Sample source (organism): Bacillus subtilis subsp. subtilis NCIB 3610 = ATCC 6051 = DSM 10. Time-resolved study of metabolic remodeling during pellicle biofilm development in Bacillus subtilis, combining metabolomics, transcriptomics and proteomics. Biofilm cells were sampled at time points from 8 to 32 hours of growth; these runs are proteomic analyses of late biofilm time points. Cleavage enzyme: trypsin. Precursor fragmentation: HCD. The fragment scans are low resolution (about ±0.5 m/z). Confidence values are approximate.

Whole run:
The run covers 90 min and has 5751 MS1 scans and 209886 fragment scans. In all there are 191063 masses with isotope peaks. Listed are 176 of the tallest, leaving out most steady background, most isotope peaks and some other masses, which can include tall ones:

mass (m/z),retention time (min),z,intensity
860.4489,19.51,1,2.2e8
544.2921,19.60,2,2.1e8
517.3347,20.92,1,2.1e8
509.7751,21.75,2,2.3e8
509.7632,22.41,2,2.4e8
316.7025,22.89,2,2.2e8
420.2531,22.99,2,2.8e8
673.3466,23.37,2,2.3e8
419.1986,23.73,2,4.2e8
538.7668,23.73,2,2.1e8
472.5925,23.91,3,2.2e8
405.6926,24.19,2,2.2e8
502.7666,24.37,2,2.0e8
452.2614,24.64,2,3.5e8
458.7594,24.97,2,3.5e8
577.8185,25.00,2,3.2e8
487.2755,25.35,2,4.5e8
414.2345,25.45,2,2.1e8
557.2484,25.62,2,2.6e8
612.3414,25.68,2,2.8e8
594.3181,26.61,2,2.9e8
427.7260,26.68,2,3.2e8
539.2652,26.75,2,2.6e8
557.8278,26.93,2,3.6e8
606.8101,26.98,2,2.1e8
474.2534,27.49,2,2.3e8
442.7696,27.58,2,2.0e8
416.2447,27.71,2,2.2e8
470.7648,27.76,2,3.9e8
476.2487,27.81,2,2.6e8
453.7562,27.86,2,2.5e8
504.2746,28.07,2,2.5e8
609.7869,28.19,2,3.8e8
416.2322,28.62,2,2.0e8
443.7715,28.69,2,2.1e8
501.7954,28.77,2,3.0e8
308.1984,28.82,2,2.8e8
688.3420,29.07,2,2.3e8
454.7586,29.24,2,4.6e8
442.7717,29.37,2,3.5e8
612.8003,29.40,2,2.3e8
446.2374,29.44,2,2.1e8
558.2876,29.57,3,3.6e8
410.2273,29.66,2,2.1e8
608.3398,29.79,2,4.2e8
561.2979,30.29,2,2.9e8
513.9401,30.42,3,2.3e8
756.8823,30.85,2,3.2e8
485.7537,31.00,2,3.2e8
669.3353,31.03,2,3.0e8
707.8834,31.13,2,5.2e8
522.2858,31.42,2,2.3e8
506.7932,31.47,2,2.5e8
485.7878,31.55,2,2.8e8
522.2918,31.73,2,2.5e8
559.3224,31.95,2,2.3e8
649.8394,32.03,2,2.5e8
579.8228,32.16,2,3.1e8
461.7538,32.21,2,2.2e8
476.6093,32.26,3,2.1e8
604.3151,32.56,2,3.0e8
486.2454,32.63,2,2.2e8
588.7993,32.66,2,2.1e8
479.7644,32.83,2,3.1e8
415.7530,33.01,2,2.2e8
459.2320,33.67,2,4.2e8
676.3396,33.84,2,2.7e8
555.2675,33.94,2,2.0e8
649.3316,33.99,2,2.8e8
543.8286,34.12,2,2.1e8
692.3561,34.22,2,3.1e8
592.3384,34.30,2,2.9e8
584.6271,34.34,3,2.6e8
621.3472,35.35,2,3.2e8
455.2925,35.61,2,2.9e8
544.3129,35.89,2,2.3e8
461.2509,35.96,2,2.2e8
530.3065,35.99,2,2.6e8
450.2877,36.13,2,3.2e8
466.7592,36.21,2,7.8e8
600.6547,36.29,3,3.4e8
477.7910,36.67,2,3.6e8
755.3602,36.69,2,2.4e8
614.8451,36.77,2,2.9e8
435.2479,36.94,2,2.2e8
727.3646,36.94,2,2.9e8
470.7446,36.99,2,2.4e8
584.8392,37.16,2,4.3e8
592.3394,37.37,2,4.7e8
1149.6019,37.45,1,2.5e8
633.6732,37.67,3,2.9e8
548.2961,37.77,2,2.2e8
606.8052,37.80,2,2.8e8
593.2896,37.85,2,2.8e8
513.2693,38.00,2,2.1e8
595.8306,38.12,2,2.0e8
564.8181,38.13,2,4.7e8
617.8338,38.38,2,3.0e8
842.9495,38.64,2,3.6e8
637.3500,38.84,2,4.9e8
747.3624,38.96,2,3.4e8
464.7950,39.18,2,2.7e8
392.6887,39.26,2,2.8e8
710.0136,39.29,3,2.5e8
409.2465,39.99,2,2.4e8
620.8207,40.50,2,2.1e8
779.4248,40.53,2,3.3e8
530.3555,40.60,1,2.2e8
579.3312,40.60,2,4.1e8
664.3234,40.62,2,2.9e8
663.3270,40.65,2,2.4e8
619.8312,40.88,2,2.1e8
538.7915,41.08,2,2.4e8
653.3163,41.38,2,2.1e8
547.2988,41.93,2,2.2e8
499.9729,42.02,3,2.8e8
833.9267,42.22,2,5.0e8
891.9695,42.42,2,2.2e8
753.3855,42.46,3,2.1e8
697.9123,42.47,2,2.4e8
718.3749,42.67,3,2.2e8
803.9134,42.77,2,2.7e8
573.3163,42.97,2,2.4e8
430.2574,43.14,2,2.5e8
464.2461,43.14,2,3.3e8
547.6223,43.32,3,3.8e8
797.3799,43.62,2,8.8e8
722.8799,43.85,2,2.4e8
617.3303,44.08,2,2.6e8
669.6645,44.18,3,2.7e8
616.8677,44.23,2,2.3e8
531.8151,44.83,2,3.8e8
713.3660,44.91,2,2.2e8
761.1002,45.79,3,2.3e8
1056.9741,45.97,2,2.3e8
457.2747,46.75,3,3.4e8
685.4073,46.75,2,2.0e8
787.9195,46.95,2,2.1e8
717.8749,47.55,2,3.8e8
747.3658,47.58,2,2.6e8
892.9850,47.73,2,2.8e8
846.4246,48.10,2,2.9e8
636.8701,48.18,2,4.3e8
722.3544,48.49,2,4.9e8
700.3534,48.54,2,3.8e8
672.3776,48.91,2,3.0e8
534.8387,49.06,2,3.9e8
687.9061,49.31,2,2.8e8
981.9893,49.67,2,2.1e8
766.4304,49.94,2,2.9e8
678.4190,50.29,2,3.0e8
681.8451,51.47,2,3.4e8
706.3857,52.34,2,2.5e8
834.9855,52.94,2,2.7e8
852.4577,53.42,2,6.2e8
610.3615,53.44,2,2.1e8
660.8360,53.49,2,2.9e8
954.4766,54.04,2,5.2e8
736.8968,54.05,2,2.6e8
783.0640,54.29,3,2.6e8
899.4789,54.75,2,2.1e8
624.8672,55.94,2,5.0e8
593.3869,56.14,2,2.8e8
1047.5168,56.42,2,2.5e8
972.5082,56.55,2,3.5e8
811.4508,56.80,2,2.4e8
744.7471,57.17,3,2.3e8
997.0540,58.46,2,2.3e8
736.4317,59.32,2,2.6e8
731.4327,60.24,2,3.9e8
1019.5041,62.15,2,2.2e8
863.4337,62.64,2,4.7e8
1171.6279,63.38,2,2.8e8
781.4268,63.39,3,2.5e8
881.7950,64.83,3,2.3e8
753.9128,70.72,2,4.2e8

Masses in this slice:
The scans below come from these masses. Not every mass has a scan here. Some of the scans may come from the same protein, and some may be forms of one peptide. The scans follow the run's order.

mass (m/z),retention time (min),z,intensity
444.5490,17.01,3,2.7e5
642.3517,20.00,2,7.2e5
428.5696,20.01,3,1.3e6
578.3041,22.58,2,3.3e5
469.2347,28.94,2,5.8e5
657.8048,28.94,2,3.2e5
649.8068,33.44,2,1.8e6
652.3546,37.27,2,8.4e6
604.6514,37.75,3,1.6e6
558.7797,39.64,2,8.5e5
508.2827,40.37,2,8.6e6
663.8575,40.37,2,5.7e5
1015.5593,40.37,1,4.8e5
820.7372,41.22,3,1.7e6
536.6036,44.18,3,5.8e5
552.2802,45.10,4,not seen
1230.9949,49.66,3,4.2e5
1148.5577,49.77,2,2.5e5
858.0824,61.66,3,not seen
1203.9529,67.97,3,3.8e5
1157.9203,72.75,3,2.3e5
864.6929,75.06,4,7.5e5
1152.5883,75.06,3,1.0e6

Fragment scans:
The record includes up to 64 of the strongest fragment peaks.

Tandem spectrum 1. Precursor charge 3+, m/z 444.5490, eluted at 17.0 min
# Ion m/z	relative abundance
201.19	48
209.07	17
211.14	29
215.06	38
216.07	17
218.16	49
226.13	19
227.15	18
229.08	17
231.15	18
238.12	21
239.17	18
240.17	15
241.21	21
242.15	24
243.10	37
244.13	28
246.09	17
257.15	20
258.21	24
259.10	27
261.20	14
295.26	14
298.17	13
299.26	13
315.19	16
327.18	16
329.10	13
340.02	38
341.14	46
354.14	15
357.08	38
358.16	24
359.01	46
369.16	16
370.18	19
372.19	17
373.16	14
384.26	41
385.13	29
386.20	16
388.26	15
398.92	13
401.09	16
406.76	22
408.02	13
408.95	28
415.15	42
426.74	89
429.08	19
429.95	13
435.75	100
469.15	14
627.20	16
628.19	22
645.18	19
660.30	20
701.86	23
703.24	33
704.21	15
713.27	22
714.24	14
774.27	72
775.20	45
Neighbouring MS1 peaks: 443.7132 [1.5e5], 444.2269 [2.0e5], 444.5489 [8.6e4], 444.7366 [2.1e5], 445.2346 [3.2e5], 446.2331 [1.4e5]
Top candidate: none found

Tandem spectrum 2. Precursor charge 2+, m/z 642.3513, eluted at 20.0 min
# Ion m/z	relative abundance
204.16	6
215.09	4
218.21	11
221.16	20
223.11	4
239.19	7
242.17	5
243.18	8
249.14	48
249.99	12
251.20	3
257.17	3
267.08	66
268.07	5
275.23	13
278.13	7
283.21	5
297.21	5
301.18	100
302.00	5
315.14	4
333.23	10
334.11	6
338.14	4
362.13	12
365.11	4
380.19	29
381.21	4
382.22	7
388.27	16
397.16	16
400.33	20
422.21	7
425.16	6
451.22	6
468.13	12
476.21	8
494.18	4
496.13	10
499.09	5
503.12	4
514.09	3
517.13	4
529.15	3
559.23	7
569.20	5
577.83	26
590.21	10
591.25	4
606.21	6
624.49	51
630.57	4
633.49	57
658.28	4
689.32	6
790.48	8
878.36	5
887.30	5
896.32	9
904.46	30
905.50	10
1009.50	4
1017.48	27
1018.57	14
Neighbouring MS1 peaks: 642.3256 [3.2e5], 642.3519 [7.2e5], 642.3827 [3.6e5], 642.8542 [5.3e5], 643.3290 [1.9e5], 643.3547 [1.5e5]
Top candidate: EHINTVSDLKK
Confidence: 0.99
Alternatives: -
Protein: Glycine betaine/carnitine/choline-binding protein OpuCC (opuCC, O32243)
Assignments: 275.23 (y(2)), 388.27 (y(3)), 590.21 (y(5)), 689.32 (y(6)), 790.48 (y(7)), 904.46 (y(8)), 1017.48 (y(9)), 577.83 (y(10)++), 267.08 (b(2)), 380.19 (b(3)), 494.18 (b(4)), 896.32 (b(8)), 1009.50 (b(9)), 257.17 (y(2)-H2O), 249.14 (b(2)-H2O), 362.13 (b(3)-H2O), 476.21 (b(4)-H2O), 878.36 (b(8)-H2O), 239.19 (a(2)), 633.49 (p-H2O++), 381.21 (b(3) iso1), 591.25 (y(5) iso1), 905.50 (y(8) iso1), 1018.57 (y(9) iso1)

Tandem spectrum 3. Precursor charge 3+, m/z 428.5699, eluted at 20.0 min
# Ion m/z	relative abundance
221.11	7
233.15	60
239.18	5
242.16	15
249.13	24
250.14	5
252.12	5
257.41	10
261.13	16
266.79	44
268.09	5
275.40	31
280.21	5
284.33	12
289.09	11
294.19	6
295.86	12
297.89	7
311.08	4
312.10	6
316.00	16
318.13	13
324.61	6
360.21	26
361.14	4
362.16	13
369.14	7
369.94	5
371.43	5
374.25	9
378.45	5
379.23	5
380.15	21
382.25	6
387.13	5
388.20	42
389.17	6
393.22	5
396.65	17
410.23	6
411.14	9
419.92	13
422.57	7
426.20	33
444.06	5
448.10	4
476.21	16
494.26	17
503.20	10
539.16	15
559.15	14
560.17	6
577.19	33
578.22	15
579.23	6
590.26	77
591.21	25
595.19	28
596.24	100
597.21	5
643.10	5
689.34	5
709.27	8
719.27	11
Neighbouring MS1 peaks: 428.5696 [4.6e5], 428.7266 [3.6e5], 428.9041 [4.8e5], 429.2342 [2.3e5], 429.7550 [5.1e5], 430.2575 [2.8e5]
The same neutral mass as scan 2, at another charge and at about the same time. Shared peaks include that scan's b(3), b(4), y(3), y(5) and y(6).
Top candidate: EHINTVSDLKK
Confidence: 0.99
Alternatives: -
Protein: Glycine betaine/carnitine/choline-binding protein OpuCC (opuCC, O32243)
Assignments: 388.20 (y(3)), 503.20 (y(4)), 590.26 (y(5)), 295.86 (y(5)++), 689.34 (y(6)), 380.15 (b(3)), 494.26 (b(4)), 595.19 (b(5)), 362.16 (b(3)-H2O), 476.21 (b(4)-H2O), 289.09 (b(5)-H2O++), 389.17 (y(3) iso1), 591.21 (y(5) iso1)

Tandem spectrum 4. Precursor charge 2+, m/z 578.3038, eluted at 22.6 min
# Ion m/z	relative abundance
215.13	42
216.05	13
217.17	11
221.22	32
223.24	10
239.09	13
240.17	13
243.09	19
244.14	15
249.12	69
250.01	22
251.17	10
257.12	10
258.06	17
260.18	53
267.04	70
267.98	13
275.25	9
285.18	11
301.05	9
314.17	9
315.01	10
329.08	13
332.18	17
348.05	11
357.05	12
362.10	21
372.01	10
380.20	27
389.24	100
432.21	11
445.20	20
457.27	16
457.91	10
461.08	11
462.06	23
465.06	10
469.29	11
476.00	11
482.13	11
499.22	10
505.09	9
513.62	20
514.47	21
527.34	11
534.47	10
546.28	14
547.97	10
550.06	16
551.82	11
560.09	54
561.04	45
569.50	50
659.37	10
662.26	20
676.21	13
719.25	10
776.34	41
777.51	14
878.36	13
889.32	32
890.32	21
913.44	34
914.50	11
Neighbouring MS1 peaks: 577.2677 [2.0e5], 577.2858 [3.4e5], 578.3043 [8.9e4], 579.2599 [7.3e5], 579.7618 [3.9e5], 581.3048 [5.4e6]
Relative to scan 3, the neutral mass is about 128.09 Da lighter. The peaks in common include that scan's b(3). Shifted by that mass: that scan's y(3) to 260.18 (y(2) here), y(5) to 462.06 (y(4) here).
Top candidate: EHINTVSDLK
Confidence: 0.99
Alternatives: -
Protein: Glycine betaine/carnitine/choline-binding protein OpuCC (opuCC, O32243)
Assignments: 260.18 (y(2)), 462.06 (y(4)), 662.26 (y(6)), 776.34 (y(7)), 889.32 (y(8)), 267.04 (b(2)), 380.20 (b(3)), 243.09 (y(2)-NH3), 249.12 (b(2)-H2O), 362.10 (b(3)-H2O), 476.00 (b(4)-H2O), 676.21 (b(6)-H2O), 878.36 (b(8)-H2O), 239.09 (a(2)), 445.20 (y(4)-NH3 or y(8)++), 569.50 (p-H2O++), 777.51 (y(7) iso1), 890.32 (y(8) iso1)

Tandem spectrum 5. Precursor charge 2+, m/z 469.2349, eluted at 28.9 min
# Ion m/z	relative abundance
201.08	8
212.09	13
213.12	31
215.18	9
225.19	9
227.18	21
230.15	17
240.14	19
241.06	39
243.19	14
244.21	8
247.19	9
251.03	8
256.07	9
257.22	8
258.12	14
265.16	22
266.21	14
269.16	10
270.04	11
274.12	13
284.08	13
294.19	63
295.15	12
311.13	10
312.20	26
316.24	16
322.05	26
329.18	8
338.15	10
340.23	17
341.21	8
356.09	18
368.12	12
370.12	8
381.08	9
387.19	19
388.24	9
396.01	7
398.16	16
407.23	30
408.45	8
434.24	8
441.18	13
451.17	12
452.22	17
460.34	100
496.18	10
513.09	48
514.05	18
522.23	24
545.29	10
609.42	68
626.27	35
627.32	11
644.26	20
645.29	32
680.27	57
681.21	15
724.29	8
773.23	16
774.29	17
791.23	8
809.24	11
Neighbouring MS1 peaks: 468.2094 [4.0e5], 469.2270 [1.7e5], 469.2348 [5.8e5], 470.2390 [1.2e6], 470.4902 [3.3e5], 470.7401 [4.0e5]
Top candidate: QEASDLFK
Confidence: 0.99
Alternatives: -
Protein: Negative transcriptional regulator PadR (padR, P94443)
Assignments: 294.19 (y(2)), 407.23 (y(3)), 522.23 (y(4)), 609.42 (y(5)), 680.27 (y(6)), 809.24 (y(7)), 258.12 (b(2)), 329.18 (b(3)), 644.26 (b(6)), 240.14 (b(2)-H2O), 241.06 (b(2)-NH3), 311.13 (b(3)-H2O), 398.16 (b(4)-H2O), 513.09 (b(5)-H2O), 626.27 (b(6)-H2O), 774.29 (b(7)-NH3), 230.15 (a(2)), 460.34 (p-H2O++), 514.05 (b(5)-H2O iso1), 627.32 (b(6)-H2O iso1), 681.21 (y(6) iso1)

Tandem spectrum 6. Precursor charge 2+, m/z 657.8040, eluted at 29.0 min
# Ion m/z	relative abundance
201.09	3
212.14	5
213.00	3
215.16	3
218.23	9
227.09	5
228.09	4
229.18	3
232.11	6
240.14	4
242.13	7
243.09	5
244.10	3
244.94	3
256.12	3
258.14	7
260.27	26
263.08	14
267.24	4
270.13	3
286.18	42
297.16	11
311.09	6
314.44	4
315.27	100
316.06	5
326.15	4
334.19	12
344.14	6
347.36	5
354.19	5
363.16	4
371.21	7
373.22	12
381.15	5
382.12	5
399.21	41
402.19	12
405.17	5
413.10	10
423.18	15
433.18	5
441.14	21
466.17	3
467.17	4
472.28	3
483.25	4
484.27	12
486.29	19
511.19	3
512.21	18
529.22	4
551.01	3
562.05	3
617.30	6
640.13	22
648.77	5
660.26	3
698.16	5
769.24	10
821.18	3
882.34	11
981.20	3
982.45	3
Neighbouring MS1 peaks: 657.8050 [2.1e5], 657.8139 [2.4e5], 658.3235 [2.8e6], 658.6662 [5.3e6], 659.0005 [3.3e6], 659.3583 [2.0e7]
Top candidate: M(+15.99)DAVLAYSTDGR
Confidence: 0.90
Alternatives: -
Protein: Glycine betaine/carnitine/choline-binding protein OpuCC (opuCC, O32243)
Assignments: 232.11 (y(2)), 698.16 (y(6)), 769.24 (y(7)), 882.34 (y(8)), 263.08 (b(2)), 334.19 (b(3)), 433.18 (b(4)), 617.30 (b(6)), 215.16 (y(2)-NH3), 405.17 (a(4))

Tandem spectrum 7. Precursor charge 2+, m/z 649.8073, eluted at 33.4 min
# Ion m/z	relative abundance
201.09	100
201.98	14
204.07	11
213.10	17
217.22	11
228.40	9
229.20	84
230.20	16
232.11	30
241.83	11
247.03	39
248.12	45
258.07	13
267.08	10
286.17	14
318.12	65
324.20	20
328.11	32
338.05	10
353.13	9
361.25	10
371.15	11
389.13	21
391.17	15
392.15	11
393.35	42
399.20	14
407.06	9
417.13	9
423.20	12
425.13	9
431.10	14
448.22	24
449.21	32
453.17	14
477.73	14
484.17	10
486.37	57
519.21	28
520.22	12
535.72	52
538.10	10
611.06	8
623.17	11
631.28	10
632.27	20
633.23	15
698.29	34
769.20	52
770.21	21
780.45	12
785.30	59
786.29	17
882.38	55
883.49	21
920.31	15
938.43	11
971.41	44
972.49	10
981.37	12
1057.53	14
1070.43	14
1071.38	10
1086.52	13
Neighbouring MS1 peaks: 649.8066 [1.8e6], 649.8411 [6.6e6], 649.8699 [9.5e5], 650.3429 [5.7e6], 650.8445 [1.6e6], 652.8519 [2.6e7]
Compared with scan 6, the neutral mass is about 15.99 Da lighter. The peaks in common include that scan's y(2), y(6), y(7) and y(8). Moved by the same mass: that scan's b(2) to 247.03, b(3) to 318.12, b(4) to 417.13.
Top candidate: MDAVLAYSTDGR
Confidence: 0.99
Alternatives: -
Protein: Glycine betaine/carnitine/choline-binding protein OpuCC (opuCC, O32243)
Assignments: 232.11 (y(2)), 448.22 (y(4)), 698.29 (y(6)), 769.20 (y(7)), 882.38 (y(8)), 981.37 (y(9)), 247.03 (b(2)), 318.12 (b(3)), 417.13 (b(4)), 399.20 (b(4)-H2O), 389.13 (a(4)), 770.21 (y(7) iso1), 883.49 (y(8) iso1)

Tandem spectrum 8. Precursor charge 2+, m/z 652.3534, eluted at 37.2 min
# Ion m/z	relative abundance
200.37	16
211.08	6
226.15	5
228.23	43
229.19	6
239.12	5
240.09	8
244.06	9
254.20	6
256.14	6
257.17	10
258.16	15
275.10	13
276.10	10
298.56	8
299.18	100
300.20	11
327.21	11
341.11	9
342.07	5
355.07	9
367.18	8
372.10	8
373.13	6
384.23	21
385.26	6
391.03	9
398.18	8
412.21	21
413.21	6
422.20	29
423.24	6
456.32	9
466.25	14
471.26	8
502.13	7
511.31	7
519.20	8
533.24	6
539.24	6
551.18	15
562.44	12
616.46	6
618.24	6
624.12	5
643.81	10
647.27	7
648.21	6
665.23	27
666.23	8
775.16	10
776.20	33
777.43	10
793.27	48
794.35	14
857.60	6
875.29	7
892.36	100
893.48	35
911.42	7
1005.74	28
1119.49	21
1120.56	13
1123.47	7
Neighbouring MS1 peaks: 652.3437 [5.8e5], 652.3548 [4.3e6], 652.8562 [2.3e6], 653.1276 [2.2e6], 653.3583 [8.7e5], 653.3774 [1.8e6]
Top candidate: ALNIVQNEFQK
Confidence: 0.99
Alternatives: -
Protein: Glycine betaine/carnitine/choline-binding protein OpuCC (opuCC, O32243)
Assignments: 275.10 (y(2)), 422.20 (y(3)), 551.18 (y(4)), 665.23 (y(5)), 793.27 (y(6)), 892.36 (y(7)), 1119.49 (y(9)), 299.18 (b(3)), 412.21 (b(4)), 511.31 (b(5)), 257.17 (y(2)-H2O), 258.16 (y(2)-NH3), 533.24 (y(4)-H2O), 647.27 (y(5)-H2O), 875.29 (y(7)-NH3), 384.23 (a(4)), 413.21 (b(4) iso1), 423.24 (y(3) iso1), 666.23 (y(5) iso1), 794.35 (y(6) iso1), 893.48 (y(7) iso1), 1120.56 (y(9) iso1)

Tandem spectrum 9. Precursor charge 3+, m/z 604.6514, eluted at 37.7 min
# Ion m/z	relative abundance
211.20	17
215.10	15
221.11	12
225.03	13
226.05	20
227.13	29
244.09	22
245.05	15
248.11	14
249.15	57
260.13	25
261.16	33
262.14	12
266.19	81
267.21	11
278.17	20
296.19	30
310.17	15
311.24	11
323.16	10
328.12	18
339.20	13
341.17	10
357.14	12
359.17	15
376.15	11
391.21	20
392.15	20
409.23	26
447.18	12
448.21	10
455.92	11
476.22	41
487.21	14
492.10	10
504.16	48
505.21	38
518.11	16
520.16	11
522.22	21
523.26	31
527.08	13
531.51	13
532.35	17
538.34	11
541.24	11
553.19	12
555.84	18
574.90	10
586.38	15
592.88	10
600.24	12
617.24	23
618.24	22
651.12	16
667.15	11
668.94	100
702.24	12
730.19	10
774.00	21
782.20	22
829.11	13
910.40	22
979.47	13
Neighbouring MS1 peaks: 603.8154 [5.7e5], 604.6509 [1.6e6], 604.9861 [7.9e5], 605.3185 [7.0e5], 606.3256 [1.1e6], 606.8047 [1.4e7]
Top candidate: HQPIPETVKDEFMLK
Confidence: 0.99
Alternatives: -
Protein: Negative transcriptional regulator PadR (padR, P94443)
Assignments: 260.13 (y(2)), 391.21 (y(3)), 538.34 (y(4)), 667.15 (y(5)), 782.20 (y(6)), 910.40 (y(7)), 455.92 (y(7)++), 555.84 (y(9)++), 668.94 (y(11)++), 774.00 (y(13)++), 266.19 (b(2)), 476.22 (b(4)), 248.11 (b(2)-H2O)

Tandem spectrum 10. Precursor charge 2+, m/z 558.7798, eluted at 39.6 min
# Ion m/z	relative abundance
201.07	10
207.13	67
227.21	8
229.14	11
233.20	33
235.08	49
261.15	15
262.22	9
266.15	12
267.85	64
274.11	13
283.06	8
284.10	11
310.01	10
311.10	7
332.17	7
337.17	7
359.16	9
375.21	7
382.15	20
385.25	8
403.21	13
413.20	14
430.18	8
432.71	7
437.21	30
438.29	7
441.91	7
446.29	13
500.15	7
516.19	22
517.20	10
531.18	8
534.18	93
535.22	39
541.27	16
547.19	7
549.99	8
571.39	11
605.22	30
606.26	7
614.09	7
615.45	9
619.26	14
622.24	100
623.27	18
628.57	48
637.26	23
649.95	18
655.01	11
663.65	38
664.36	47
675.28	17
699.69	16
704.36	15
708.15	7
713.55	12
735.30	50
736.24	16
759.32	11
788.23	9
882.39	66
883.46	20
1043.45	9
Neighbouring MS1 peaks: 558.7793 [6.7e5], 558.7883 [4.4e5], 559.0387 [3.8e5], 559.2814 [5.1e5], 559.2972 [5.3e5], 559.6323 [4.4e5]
Top candidate: AYFISC(+57.02)LSR
Confidence: 0.99
Alternatives: -
Protein: Negative transcriptional regulator PadR (padR, P94443)
Assignments: 375.21 (y(3)), 535.22 (y(4)), 622.24 (y(5)), 735.30 (y(6)), 882.39 (y(7)), 441.91 (y(7)++), 235.08 (b(2)), 382.15 (b(3)), 605.22 (y(5)-NH3), 432.71 (y(7)-H2O++), 207.13 (a(2)), 549.99 (p-H2O++), 606.26 (y(5)-NH3 iso1), 623.27 (y(5) iso1), 736.24 (y(6) iso1), 883.46 (y(7) iso1)

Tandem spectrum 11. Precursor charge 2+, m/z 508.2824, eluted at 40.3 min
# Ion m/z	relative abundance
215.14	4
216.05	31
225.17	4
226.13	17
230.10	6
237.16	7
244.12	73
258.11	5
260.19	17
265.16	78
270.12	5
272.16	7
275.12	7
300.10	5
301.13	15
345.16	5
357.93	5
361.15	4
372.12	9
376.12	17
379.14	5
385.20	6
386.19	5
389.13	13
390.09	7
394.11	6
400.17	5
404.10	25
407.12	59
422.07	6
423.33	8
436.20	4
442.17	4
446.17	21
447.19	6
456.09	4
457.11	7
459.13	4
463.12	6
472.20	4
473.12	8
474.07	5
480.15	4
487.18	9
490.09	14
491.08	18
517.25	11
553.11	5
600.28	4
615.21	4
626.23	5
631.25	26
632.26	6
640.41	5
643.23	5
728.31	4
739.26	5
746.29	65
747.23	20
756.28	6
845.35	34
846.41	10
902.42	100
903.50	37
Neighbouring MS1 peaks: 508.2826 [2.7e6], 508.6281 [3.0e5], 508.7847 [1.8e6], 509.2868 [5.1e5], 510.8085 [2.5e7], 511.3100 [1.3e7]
Top candidate: LGVDNAWLK
Confidence: 0.99
Alternatives: -
Protein: Glycine betaine/carnitine/choline-binding protein OpuCC (opuCC, O32243)
Assignments: 260.19 (y(2)), 446.17 (y(3)), 517.25 (y(4)), 631.25 (y(5)), 746.29 (y(6)), 845.35 (y(7)), 423.33 (y(7)++), 902.42 (y(8)), 270.12 (b(3)), 385.20 (b(4)), 756.28 (b(7)), 553.11 (b(6)-NH3), 739.26 (b(7)-NH3), 447.19 (y(3) iso1), 632.26 (y(5) iso1), 747.23 (y(6) iso1), 846.41 (y(7) iso1), 903.50 (y(8) iso1)

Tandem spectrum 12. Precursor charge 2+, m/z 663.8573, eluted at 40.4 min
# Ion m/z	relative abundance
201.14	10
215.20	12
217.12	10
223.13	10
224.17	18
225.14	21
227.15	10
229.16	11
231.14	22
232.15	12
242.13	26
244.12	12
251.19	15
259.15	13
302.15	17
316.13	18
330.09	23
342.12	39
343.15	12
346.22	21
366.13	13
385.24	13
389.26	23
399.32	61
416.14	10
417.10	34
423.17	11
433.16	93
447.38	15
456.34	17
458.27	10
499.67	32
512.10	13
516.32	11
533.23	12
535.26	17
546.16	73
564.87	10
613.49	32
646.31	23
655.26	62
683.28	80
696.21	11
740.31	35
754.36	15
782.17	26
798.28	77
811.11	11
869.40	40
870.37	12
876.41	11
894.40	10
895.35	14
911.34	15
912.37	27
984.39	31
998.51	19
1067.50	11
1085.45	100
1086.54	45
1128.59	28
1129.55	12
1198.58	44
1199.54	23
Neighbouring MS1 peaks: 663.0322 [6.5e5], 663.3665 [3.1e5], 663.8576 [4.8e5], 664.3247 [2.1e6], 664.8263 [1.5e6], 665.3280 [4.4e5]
Top candidate: KLTDEGFITFR
Confidence: 0.99
Alternatives: -
Protein: Negative transcriptional regulator PadR (padR, P94443)
Assignments: 423.17 (y(3)), 683.28 (y(5)), 342.12 (y(5)++), 740.31 (y(6)), 869.40 (y(7)), 984.39 (y(8)), 1085.45 (y(9)), 1198.58 (y(10)), 242.13 (b(2)), 343.15 (b(3)), 458.27 (b(4)), 1067.50 (y(9)-H2O), 224.17 (b(2)-H2O), 225.14 (b(2)-NH3), 876.41 (a(8)), 655.26 (p-H2O++), 870.37 (y(7) iso1), 1086.54 (y(9) iso1), 1199.54 (y(10) iso1)

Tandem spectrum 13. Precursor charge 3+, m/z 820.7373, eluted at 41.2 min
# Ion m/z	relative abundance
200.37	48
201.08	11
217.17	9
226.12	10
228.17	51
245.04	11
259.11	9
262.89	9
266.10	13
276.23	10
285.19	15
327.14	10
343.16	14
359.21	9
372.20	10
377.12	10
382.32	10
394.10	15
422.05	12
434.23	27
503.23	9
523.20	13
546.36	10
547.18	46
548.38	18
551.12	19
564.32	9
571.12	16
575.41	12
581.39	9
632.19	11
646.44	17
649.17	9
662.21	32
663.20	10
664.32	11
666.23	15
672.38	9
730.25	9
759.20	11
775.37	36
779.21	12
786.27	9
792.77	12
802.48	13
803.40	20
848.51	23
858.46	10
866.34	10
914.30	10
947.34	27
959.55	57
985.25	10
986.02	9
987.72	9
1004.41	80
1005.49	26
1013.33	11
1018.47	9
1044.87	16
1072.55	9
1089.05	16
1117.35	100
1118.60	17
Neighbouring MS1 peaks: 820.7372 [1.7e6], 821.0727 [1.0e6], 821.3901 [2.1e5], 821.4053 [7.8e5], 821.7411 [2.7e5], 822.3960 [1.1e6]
Top candidate: NLGSNYVQHQAMLGGDIDISATR
Confidence: 0.99
Alternatives: -
Protein: Glycine betaine/carnitine/choline-binding protein OpuCC (opuCC, O32243)
Assignments: 276.23 (y(2)), 434.23 (y(4)), 547.18 (y(5)), 662.21 (y(6)), 775.37 (y(7)), 947.34 (y(9)), 1004.41 (y(10)), 792.77 (y(15)++), 1044.87 (y(19)++), 228.17 (b(2)), 285.19 (b(3)), 372.20 (b(4)), 649.17 (b(6)), 1013.33 (b(9)), 672.38 (b(12)++), 259.11 (y(2)-NH3), 632.19 (b(6)-NH3), 730.25 (b(7)-H2O), 1117.35 (y(21)++ or y(11)), 663.20 (y(6) iso1), 1005.49 (y(10) iso1)

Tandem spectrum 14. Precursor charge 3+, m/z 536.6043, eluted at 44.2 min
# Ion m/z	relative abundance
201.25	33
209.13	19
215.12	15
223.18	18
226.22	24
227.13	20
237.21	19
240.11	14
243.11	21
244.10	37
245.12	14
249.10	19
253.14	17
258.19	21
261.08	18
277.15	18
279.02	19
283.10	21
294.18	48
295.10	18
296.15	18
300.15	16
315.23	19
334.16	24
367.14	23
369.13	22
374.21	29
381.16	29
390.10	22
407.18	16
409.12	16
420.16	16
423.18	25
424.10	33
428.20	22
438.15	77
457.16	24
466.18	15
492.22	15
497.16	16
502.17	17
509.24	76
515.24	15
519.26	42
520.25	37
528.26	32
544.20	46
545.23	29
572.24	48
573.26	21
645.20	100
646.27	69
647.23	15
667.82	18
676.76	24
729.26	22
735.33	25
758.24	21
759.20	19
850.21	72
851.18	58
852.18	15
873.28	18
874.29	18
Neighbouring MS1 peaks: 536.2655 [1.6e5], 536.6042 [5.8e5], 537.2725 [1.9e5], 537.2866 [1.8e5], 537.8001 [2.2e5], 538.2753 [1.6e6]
Top candidate: KGELSGYDITSYFK
Confidence: 0.99
Alternatives: -
Protein: Negative transcriptional regulator PadR (padR, P94443)
Assignments: 294.18 (y(2)), 457.16 (y(3)), 544.20 (y(4)), 645.20 (y(5)), 758.24 (y(6)), 873.28 (y(7)), 428.20 (b(4)), 515.24 (b(5)), 258.19 (b(5)++), 572.24 (b(6)), 735.33 (b(7)), 850.21 (b(8)), 497.16 (b(5)-H2O), 573.26 (b(6) iso1)

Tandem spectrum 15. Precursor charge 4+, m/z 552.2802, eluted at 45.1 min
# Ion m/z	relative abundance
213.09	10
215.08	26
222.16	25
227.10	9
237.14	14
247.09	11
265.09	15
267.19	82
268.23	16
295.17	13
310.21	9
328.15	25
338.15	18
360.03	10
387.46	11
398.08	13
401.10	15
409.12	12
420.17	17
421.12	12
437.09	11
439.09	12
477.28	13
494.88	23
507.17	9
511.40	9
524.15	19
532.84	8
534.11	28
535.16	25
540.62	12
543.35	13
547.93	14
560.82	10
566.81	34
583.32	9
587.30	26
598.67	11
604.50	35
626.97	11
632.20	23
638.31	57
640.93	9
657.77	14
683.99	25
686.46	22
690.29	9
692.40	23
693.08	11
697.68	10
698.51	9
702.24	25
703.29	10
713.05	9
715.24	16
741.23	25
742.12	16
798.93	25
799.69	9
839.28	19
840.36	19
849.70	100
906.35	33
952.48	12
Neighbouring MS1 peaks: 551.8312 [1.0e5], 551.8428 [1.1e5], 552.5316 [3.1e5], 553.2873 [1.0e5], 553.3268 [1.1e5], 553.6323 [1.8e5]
Top candidate: MYTLTDSGKQELHDWLIR
Confidence: 0.99
Alternatives: -
Protein: Negative transcriptional regulator PadR (padR, P94443)
Assignments: 401.10 (y(3)), 587.30 (y(4)), 702.24 (y(5)), 839.28 (y(6)), 952.48 (y(7)), 697.68 (y(11)++), 741.23 (y(12)++), 798.93 (y(13)++), 849.70 (y(14)++), 566.81 (y(14)+++), 906.35 (y(15)++), 604.50 (y(15)+++), 638.31 (y(16)+++), 267.19 (a(2)), 547.93 (p-H2O++++), 703.29 (y(5) iso1)

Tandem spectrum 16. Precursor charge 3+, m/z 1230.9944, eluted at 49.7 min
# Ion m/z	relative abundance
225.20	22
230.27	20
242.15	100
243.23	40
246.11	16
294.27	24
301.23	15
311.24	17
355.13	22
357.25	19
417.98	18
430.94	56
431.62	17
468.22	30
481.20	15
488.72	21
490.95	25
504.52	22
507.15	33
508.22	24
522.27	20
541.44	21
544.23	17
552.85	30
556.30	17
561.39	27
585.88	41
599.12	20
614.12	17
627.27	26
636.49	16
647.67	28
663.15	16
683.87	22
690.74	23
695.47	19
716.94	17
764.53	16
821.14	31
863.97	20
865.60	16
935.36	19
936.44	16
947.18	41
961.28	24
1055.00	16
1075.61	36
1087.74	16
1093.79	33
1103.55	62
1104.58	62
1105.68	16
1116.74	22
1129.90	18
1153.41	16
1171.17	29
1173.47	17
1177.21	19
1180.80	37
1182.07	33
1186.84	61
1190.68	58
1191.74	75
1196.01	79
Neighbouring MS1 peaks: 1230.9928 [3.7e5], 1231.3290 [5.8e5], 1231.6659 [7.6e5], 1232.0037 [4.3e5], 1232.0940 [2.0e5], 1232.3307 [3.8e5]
Top candidate: no confident match

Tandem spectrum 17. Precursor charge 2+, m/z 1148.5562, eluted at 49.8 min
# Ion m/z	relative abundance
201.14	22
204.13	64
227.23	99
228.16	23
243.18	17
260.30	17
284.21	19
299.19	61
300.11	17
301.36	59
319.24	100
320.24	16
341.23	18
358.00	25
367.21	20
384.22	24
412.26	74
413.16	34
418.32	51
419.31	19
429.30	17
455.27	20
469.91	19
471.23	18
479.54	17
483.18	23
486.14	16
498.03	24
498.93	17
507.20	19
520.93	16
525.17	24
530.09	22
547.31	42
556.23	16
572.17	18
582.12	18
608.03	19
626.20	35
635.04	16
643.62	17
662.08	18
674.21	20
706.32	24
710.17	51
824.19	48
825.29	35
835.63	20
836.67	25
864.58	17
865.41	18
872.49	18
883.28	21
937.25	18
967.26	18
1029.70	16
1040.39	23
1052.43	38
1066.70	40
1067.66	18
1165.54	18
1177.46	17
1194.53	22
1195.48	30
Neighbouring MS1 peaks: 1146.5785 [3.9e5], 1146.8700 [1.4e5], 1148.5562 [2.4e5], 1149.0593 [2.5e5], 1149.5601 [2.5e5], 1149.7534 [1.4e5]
Top candidate: LIGQIDTETMQELNYEVDGK
Confidence: 0.99
Alternatives: -
Protein: Glycine betaine/carnitine/choline-binding protein OpuCC (opuCC, O32243)
Assignments: 204.13 (y(2)), 319.24 (y(3)), 418.32 (y(4)), 547.31 (y(5)), 710.17 (y(6)), 824.19 (y(7)), 937.25 (y(8)), 1066.70 (y(9)), 1194.53 (y(10)), 227.23 (b(2)), 284.21 (b(3)), 412.26 (b(4)), 525.17 (b(5)), 1177.46 (y(10)-NH3), 507.20 (b(5)-H2O), 384.22 (a(4)), 419.31 (y(4) iso1), 1067.66 (y(9) iso1)

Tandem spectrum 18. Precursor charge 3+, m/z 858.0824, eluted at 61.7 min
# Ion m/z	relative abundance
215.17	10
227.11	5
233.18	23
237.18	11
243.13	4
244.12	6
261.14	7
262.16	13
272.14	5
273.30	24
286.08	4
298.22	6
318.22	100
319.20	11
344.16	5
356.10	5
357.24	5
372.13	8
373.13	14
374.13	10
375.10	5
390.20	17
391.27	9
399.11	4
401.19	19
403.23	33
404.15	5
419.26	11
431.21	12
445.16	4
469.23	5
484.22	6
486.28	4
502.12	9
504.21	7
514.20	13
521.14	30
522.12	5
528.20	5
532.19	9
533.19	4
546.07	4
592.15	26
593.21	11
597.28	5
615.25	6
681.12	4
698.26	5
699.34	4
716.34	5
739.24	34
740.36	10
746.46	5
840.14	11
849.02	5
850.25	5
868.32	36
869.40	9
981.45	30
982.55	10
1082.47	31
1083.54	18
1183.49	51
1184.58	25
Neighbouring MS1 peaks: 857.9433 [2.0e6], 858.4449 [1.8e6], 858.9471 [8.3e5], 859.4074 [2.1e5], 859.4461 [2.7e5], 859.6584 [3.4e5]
Top candidate: no confident match

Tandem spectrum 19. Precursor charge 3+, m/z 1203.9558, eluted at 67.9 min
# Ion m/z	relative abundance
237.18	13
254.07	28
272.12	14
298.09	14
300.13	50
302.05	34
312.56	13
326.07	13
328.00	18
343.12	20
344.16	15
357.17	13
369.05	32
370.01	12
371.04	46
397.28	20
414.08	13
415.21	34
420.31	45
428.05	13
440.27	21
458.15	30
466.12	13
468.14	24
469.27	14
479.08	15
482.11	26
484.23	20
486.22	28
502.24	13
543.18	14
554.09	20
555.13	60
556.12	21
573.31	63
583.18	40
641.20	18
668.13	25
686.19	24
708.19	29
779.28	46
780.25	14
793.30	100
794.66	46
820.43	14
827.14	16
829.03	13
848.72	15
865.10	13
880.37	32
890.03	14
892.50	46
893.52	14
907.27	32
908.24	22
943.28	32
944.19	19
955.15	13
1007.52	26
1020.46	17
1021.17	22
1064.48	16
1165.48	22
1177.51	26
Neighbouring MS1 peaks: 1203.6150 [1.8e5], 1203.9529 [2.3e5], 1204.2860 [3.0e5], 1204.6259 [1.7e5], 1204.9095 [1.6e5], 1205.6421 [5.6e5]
Top candidate: ALDADSIPVNFLHAIDGTPLEGVNELNPLYC(+57.02)LK selected as M+1
Confidence: 0.90
Alternatives: -
Protein: Biotin synthase (bioB, P53557)
Assignments: 420.31 (y(3)), 583.18 (y(4)), 793.30 (y(6)), 397.28 (y(6)++), 907.27 (y(7)), 1020.46 (y(8)), 1177.51 (y(21)++), 300.13 (b(3)), 371.04 (b(4)), 486.22 (b(5)), 573.31 (b(6)), 686.19 (b(7)), 468.14 (b(5)-H2O), 555.13 (b(6)-H2O), 272.12 (a(3)), 556.12 (b(6)-H2O iso1), 908.24 (y(7) iso1)

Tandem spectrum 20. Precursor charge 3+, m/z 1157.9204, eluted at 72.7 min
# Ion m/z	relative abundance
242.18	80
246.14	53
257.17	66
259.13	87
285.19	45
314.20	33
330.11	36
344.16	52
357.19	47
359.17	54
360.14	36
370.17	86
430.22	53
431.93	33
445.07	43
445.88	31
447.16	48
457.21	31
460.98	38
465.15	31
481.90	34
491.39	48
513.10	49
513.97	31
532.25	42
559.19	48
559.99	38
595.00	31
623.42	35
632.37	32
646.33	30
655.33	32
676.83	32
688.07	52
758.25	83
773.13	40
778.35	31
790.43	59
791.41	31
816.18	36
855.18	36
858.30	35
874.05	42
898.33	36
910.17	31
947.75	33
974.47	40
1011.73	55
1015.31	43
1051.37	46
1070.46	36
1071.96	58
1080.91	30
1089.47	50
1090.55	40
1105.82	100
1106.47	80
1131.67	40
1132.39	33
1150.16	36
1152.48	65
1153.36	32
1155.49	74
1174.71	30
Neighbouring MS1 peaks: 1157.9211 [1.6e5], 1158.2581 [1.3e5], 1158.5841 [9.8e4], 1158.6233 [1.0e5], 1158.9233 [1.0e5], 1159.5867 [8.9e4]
Top candidate: IGAQSM(+15.99)TESEIVANMIAQLIEHDTDLNTALVK
Confidence: 0.75
Alternatives: IGAQSMTESEIVANM(+15.99)IAQLIEHDTDLNTALVK (0.15)
The fragments leave the site open.
Protein: Glycine betaine/carnitine/choline-binding protein OpuCC (opuCC, O32243)
Assignments (best match): 246.14 (y(2)), 359.17 (y(3)), 430.22 (y(4)), 974.47 (y(9)), 1089.47 (y(10)), 947.75 (y(17)++), 1070.46 (y(19)++), 1105.82 (y(20)++), 370.17 (b(4)), 457.21 (b(5)), 1090.55 (y(10) iso1)

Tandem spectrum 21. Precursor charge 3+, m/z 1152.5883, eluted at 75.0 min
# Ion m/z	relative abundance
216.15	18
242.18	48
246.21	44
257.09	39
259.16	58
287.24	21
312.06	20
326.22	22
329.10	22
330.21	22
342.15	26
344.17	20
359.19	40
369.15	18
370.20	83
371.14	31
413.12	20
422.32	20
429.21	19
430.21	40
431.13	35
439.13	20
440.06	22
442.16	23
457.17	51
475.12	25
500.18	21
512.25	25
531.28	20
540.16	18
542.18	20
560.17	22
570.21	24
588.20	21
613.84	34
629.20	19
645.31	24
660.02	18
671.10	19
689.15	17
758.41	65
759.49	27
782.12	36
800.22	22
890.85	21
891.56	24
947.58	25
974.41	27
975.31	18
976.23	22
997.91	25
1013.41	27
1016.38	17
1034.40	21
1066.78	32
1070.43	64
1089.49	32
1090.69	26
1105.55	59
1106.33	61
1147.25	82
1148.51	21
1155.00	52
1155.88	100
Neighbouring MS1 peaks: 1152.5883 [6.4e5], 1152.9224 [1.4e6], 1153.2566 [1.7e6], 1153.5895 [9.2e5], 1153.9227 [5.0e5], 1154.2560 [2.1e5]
Top candidate: IGAQSMTESEIVANMIAQLIEHDTDLNTALVK
Confidence: 0.99
Alternatives: -
Protein: Glycine betaine/carnitine/choline-binding protein OpuCC (opuCC, O32243)
Assignments: 246.21 (y(2)), 359.19 (y(3)), 430.21 (y(4)), 531.28 (y(5)), 645.31 (y(6)), 758.41 (y(7)), 974.41 (y(9)), 1089.49 (y(10)), 613.84 (y(11)++), 890.85 (y(16)++), 947.58 (y(17)++), 1070.43 (y(19)++), 1105.55 (y(20)++), 1155.00 (y(21)++), 242.18 (b(3)), 370.20 (b(4)), 457.17 (b(5)), 588.20 (b(6)), 689.15 (b(7)), 1034.40 (b(10)), 439.13 (b(5)-H2O), 570.21 (b(6)-H2O), 800.22 (b(8)-H2O), 1016.38 (b(10)-H2O), 429.21 (a(5)), 342.15 (y(3)-NH3 or a(4)), 759.49 (y(7) iso1), 975.31 (y(9) iso1)

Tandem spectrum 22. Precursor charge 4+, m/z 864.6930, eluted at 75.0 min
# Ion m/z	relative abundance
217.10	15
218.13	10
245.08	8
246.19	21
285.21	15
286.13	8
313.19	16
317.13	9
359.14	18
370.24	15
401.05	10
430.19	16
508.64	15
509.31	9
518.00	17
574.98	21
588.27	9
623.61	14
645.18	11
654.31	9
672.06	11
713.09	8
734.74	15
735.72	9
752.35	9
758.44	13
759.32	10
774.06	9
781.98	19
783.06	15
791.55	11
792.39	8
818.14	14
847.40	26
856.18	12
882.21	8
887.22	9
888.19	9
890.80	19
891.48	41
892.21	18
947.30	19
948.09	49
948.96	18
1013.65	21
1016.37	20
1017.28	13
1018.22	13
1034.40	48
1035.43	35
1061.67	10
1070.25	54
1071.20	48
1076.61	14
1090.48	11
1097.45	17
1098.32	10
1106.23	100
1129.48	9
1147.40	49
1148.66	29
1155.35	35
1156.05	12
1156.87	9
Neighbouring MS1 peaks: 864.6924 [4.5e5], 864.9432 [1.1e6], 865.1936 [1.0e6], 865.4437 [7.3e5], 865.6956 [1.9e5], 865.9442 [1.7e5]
The same neutral mass as scan 21, at another charge and at about the same time. Recurring here: that scan's y(2), y(3), y(4), y(6), y(7), y(16)++, y(19)++ and y(21)++.
Top candidate: IGAQSMTESEIVANMIAQLIEHDTDLNTALVK
Confidence: 0.90
Alternatives: -
Protein: Glycine betaine/carnitine/choline-binding protein OpuCC (opuCC, O32243)
Assignments: 246.19 (y(2)), 359.14 (y(3)), 430.19 (y(4)), 645.18 (y(6)), 758.44 (y(7)), 734.74 (y(13)++), 791.55 (y(14)++), 890.80 (y(16)++), 1070.25 (y(19)++), 1155.35 (y(21)++), 370.24 (b(4)), 588.27 (b(6)), 1034.40 (b(10)), 1147.40 (b(11)), 1016.37 (b(10)-H2O), 1035.43 (b(10) iso1)

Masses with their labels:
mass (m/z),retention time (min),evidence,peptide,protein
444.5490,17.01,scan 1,unassigned,-
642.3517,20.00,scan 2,EHINTVSDLKK,opuCC
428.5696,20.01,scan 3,EHINTVSDLKK,opuCC
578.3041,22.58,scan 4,EHINTVSDLK,opuCC
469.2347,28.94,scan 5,QEASDLFK,padR
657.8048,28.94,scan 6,M(+15.99)DAVLAYSTDGR,opuCC
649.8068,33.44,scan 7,MDAVLAYSTDGR,opuCC
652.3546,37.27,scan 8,ALNIVQNEFQK,opuCC
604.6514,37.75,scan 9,HQPIPETVKDEFMLK,padR
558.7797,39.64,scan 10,AYFISC(+57.02)LSR,padR
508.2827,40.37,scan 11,LGVDNAWLK,opuCC
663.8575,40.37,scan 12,KLTDEGFITFR,padR
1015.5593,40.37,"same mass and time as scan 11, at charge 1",LGVDNAWLK,opuCC
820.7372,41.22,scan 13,NLGSNYVQHQAMLGGDIDISATR,opuCC
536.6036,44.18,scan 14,KGELSGYDITSYFK,padR
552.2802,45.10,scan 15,MYTLTDSGKQELHDWLIR,padR
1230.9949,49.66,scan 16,unassigned,-
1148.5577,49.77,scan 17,LIGQIDTETMQELNYEVDGK,opuCC
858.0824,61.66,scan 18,unassigned,-
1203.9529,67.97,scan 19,ALDADSIPVNFLHAIDGTPLEGVNELNPLYC(+57.02)LK selected as M+1,bioB
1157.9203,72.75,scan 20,IGAQSM(+15.99)TESEIVANMIAQLIEHDTDLNTALVK (site uncertain),opuCC
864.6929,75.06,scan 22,IGAQSMTESEIVANMIAQLIEHDTDLNTALVK,opuCC
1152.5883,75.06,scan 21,IGAQSMTESEIVANMIAQLIEHDTDLNTALVK,opuCC

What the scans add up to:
- Scans 2, 3, 4, 6, 7, 8, 11, 13, 17, 20, 21 and 22: 8 peptides of Glycine betaine/carnitine/choline-binding protein OpuCC (opuCC, O32243). These scans cover residues 36-90, 111-121, 149-159, 166-174, 211-222 and 265-284 of its 303 residues.
- Scans 5, 9, 10, 12, 14 and 15: 6 peptides of Negative transcriptional regulator PadR (padR, P94443). These scans cover residues 14-27, 47-57 and 69-118 of its 182 residues.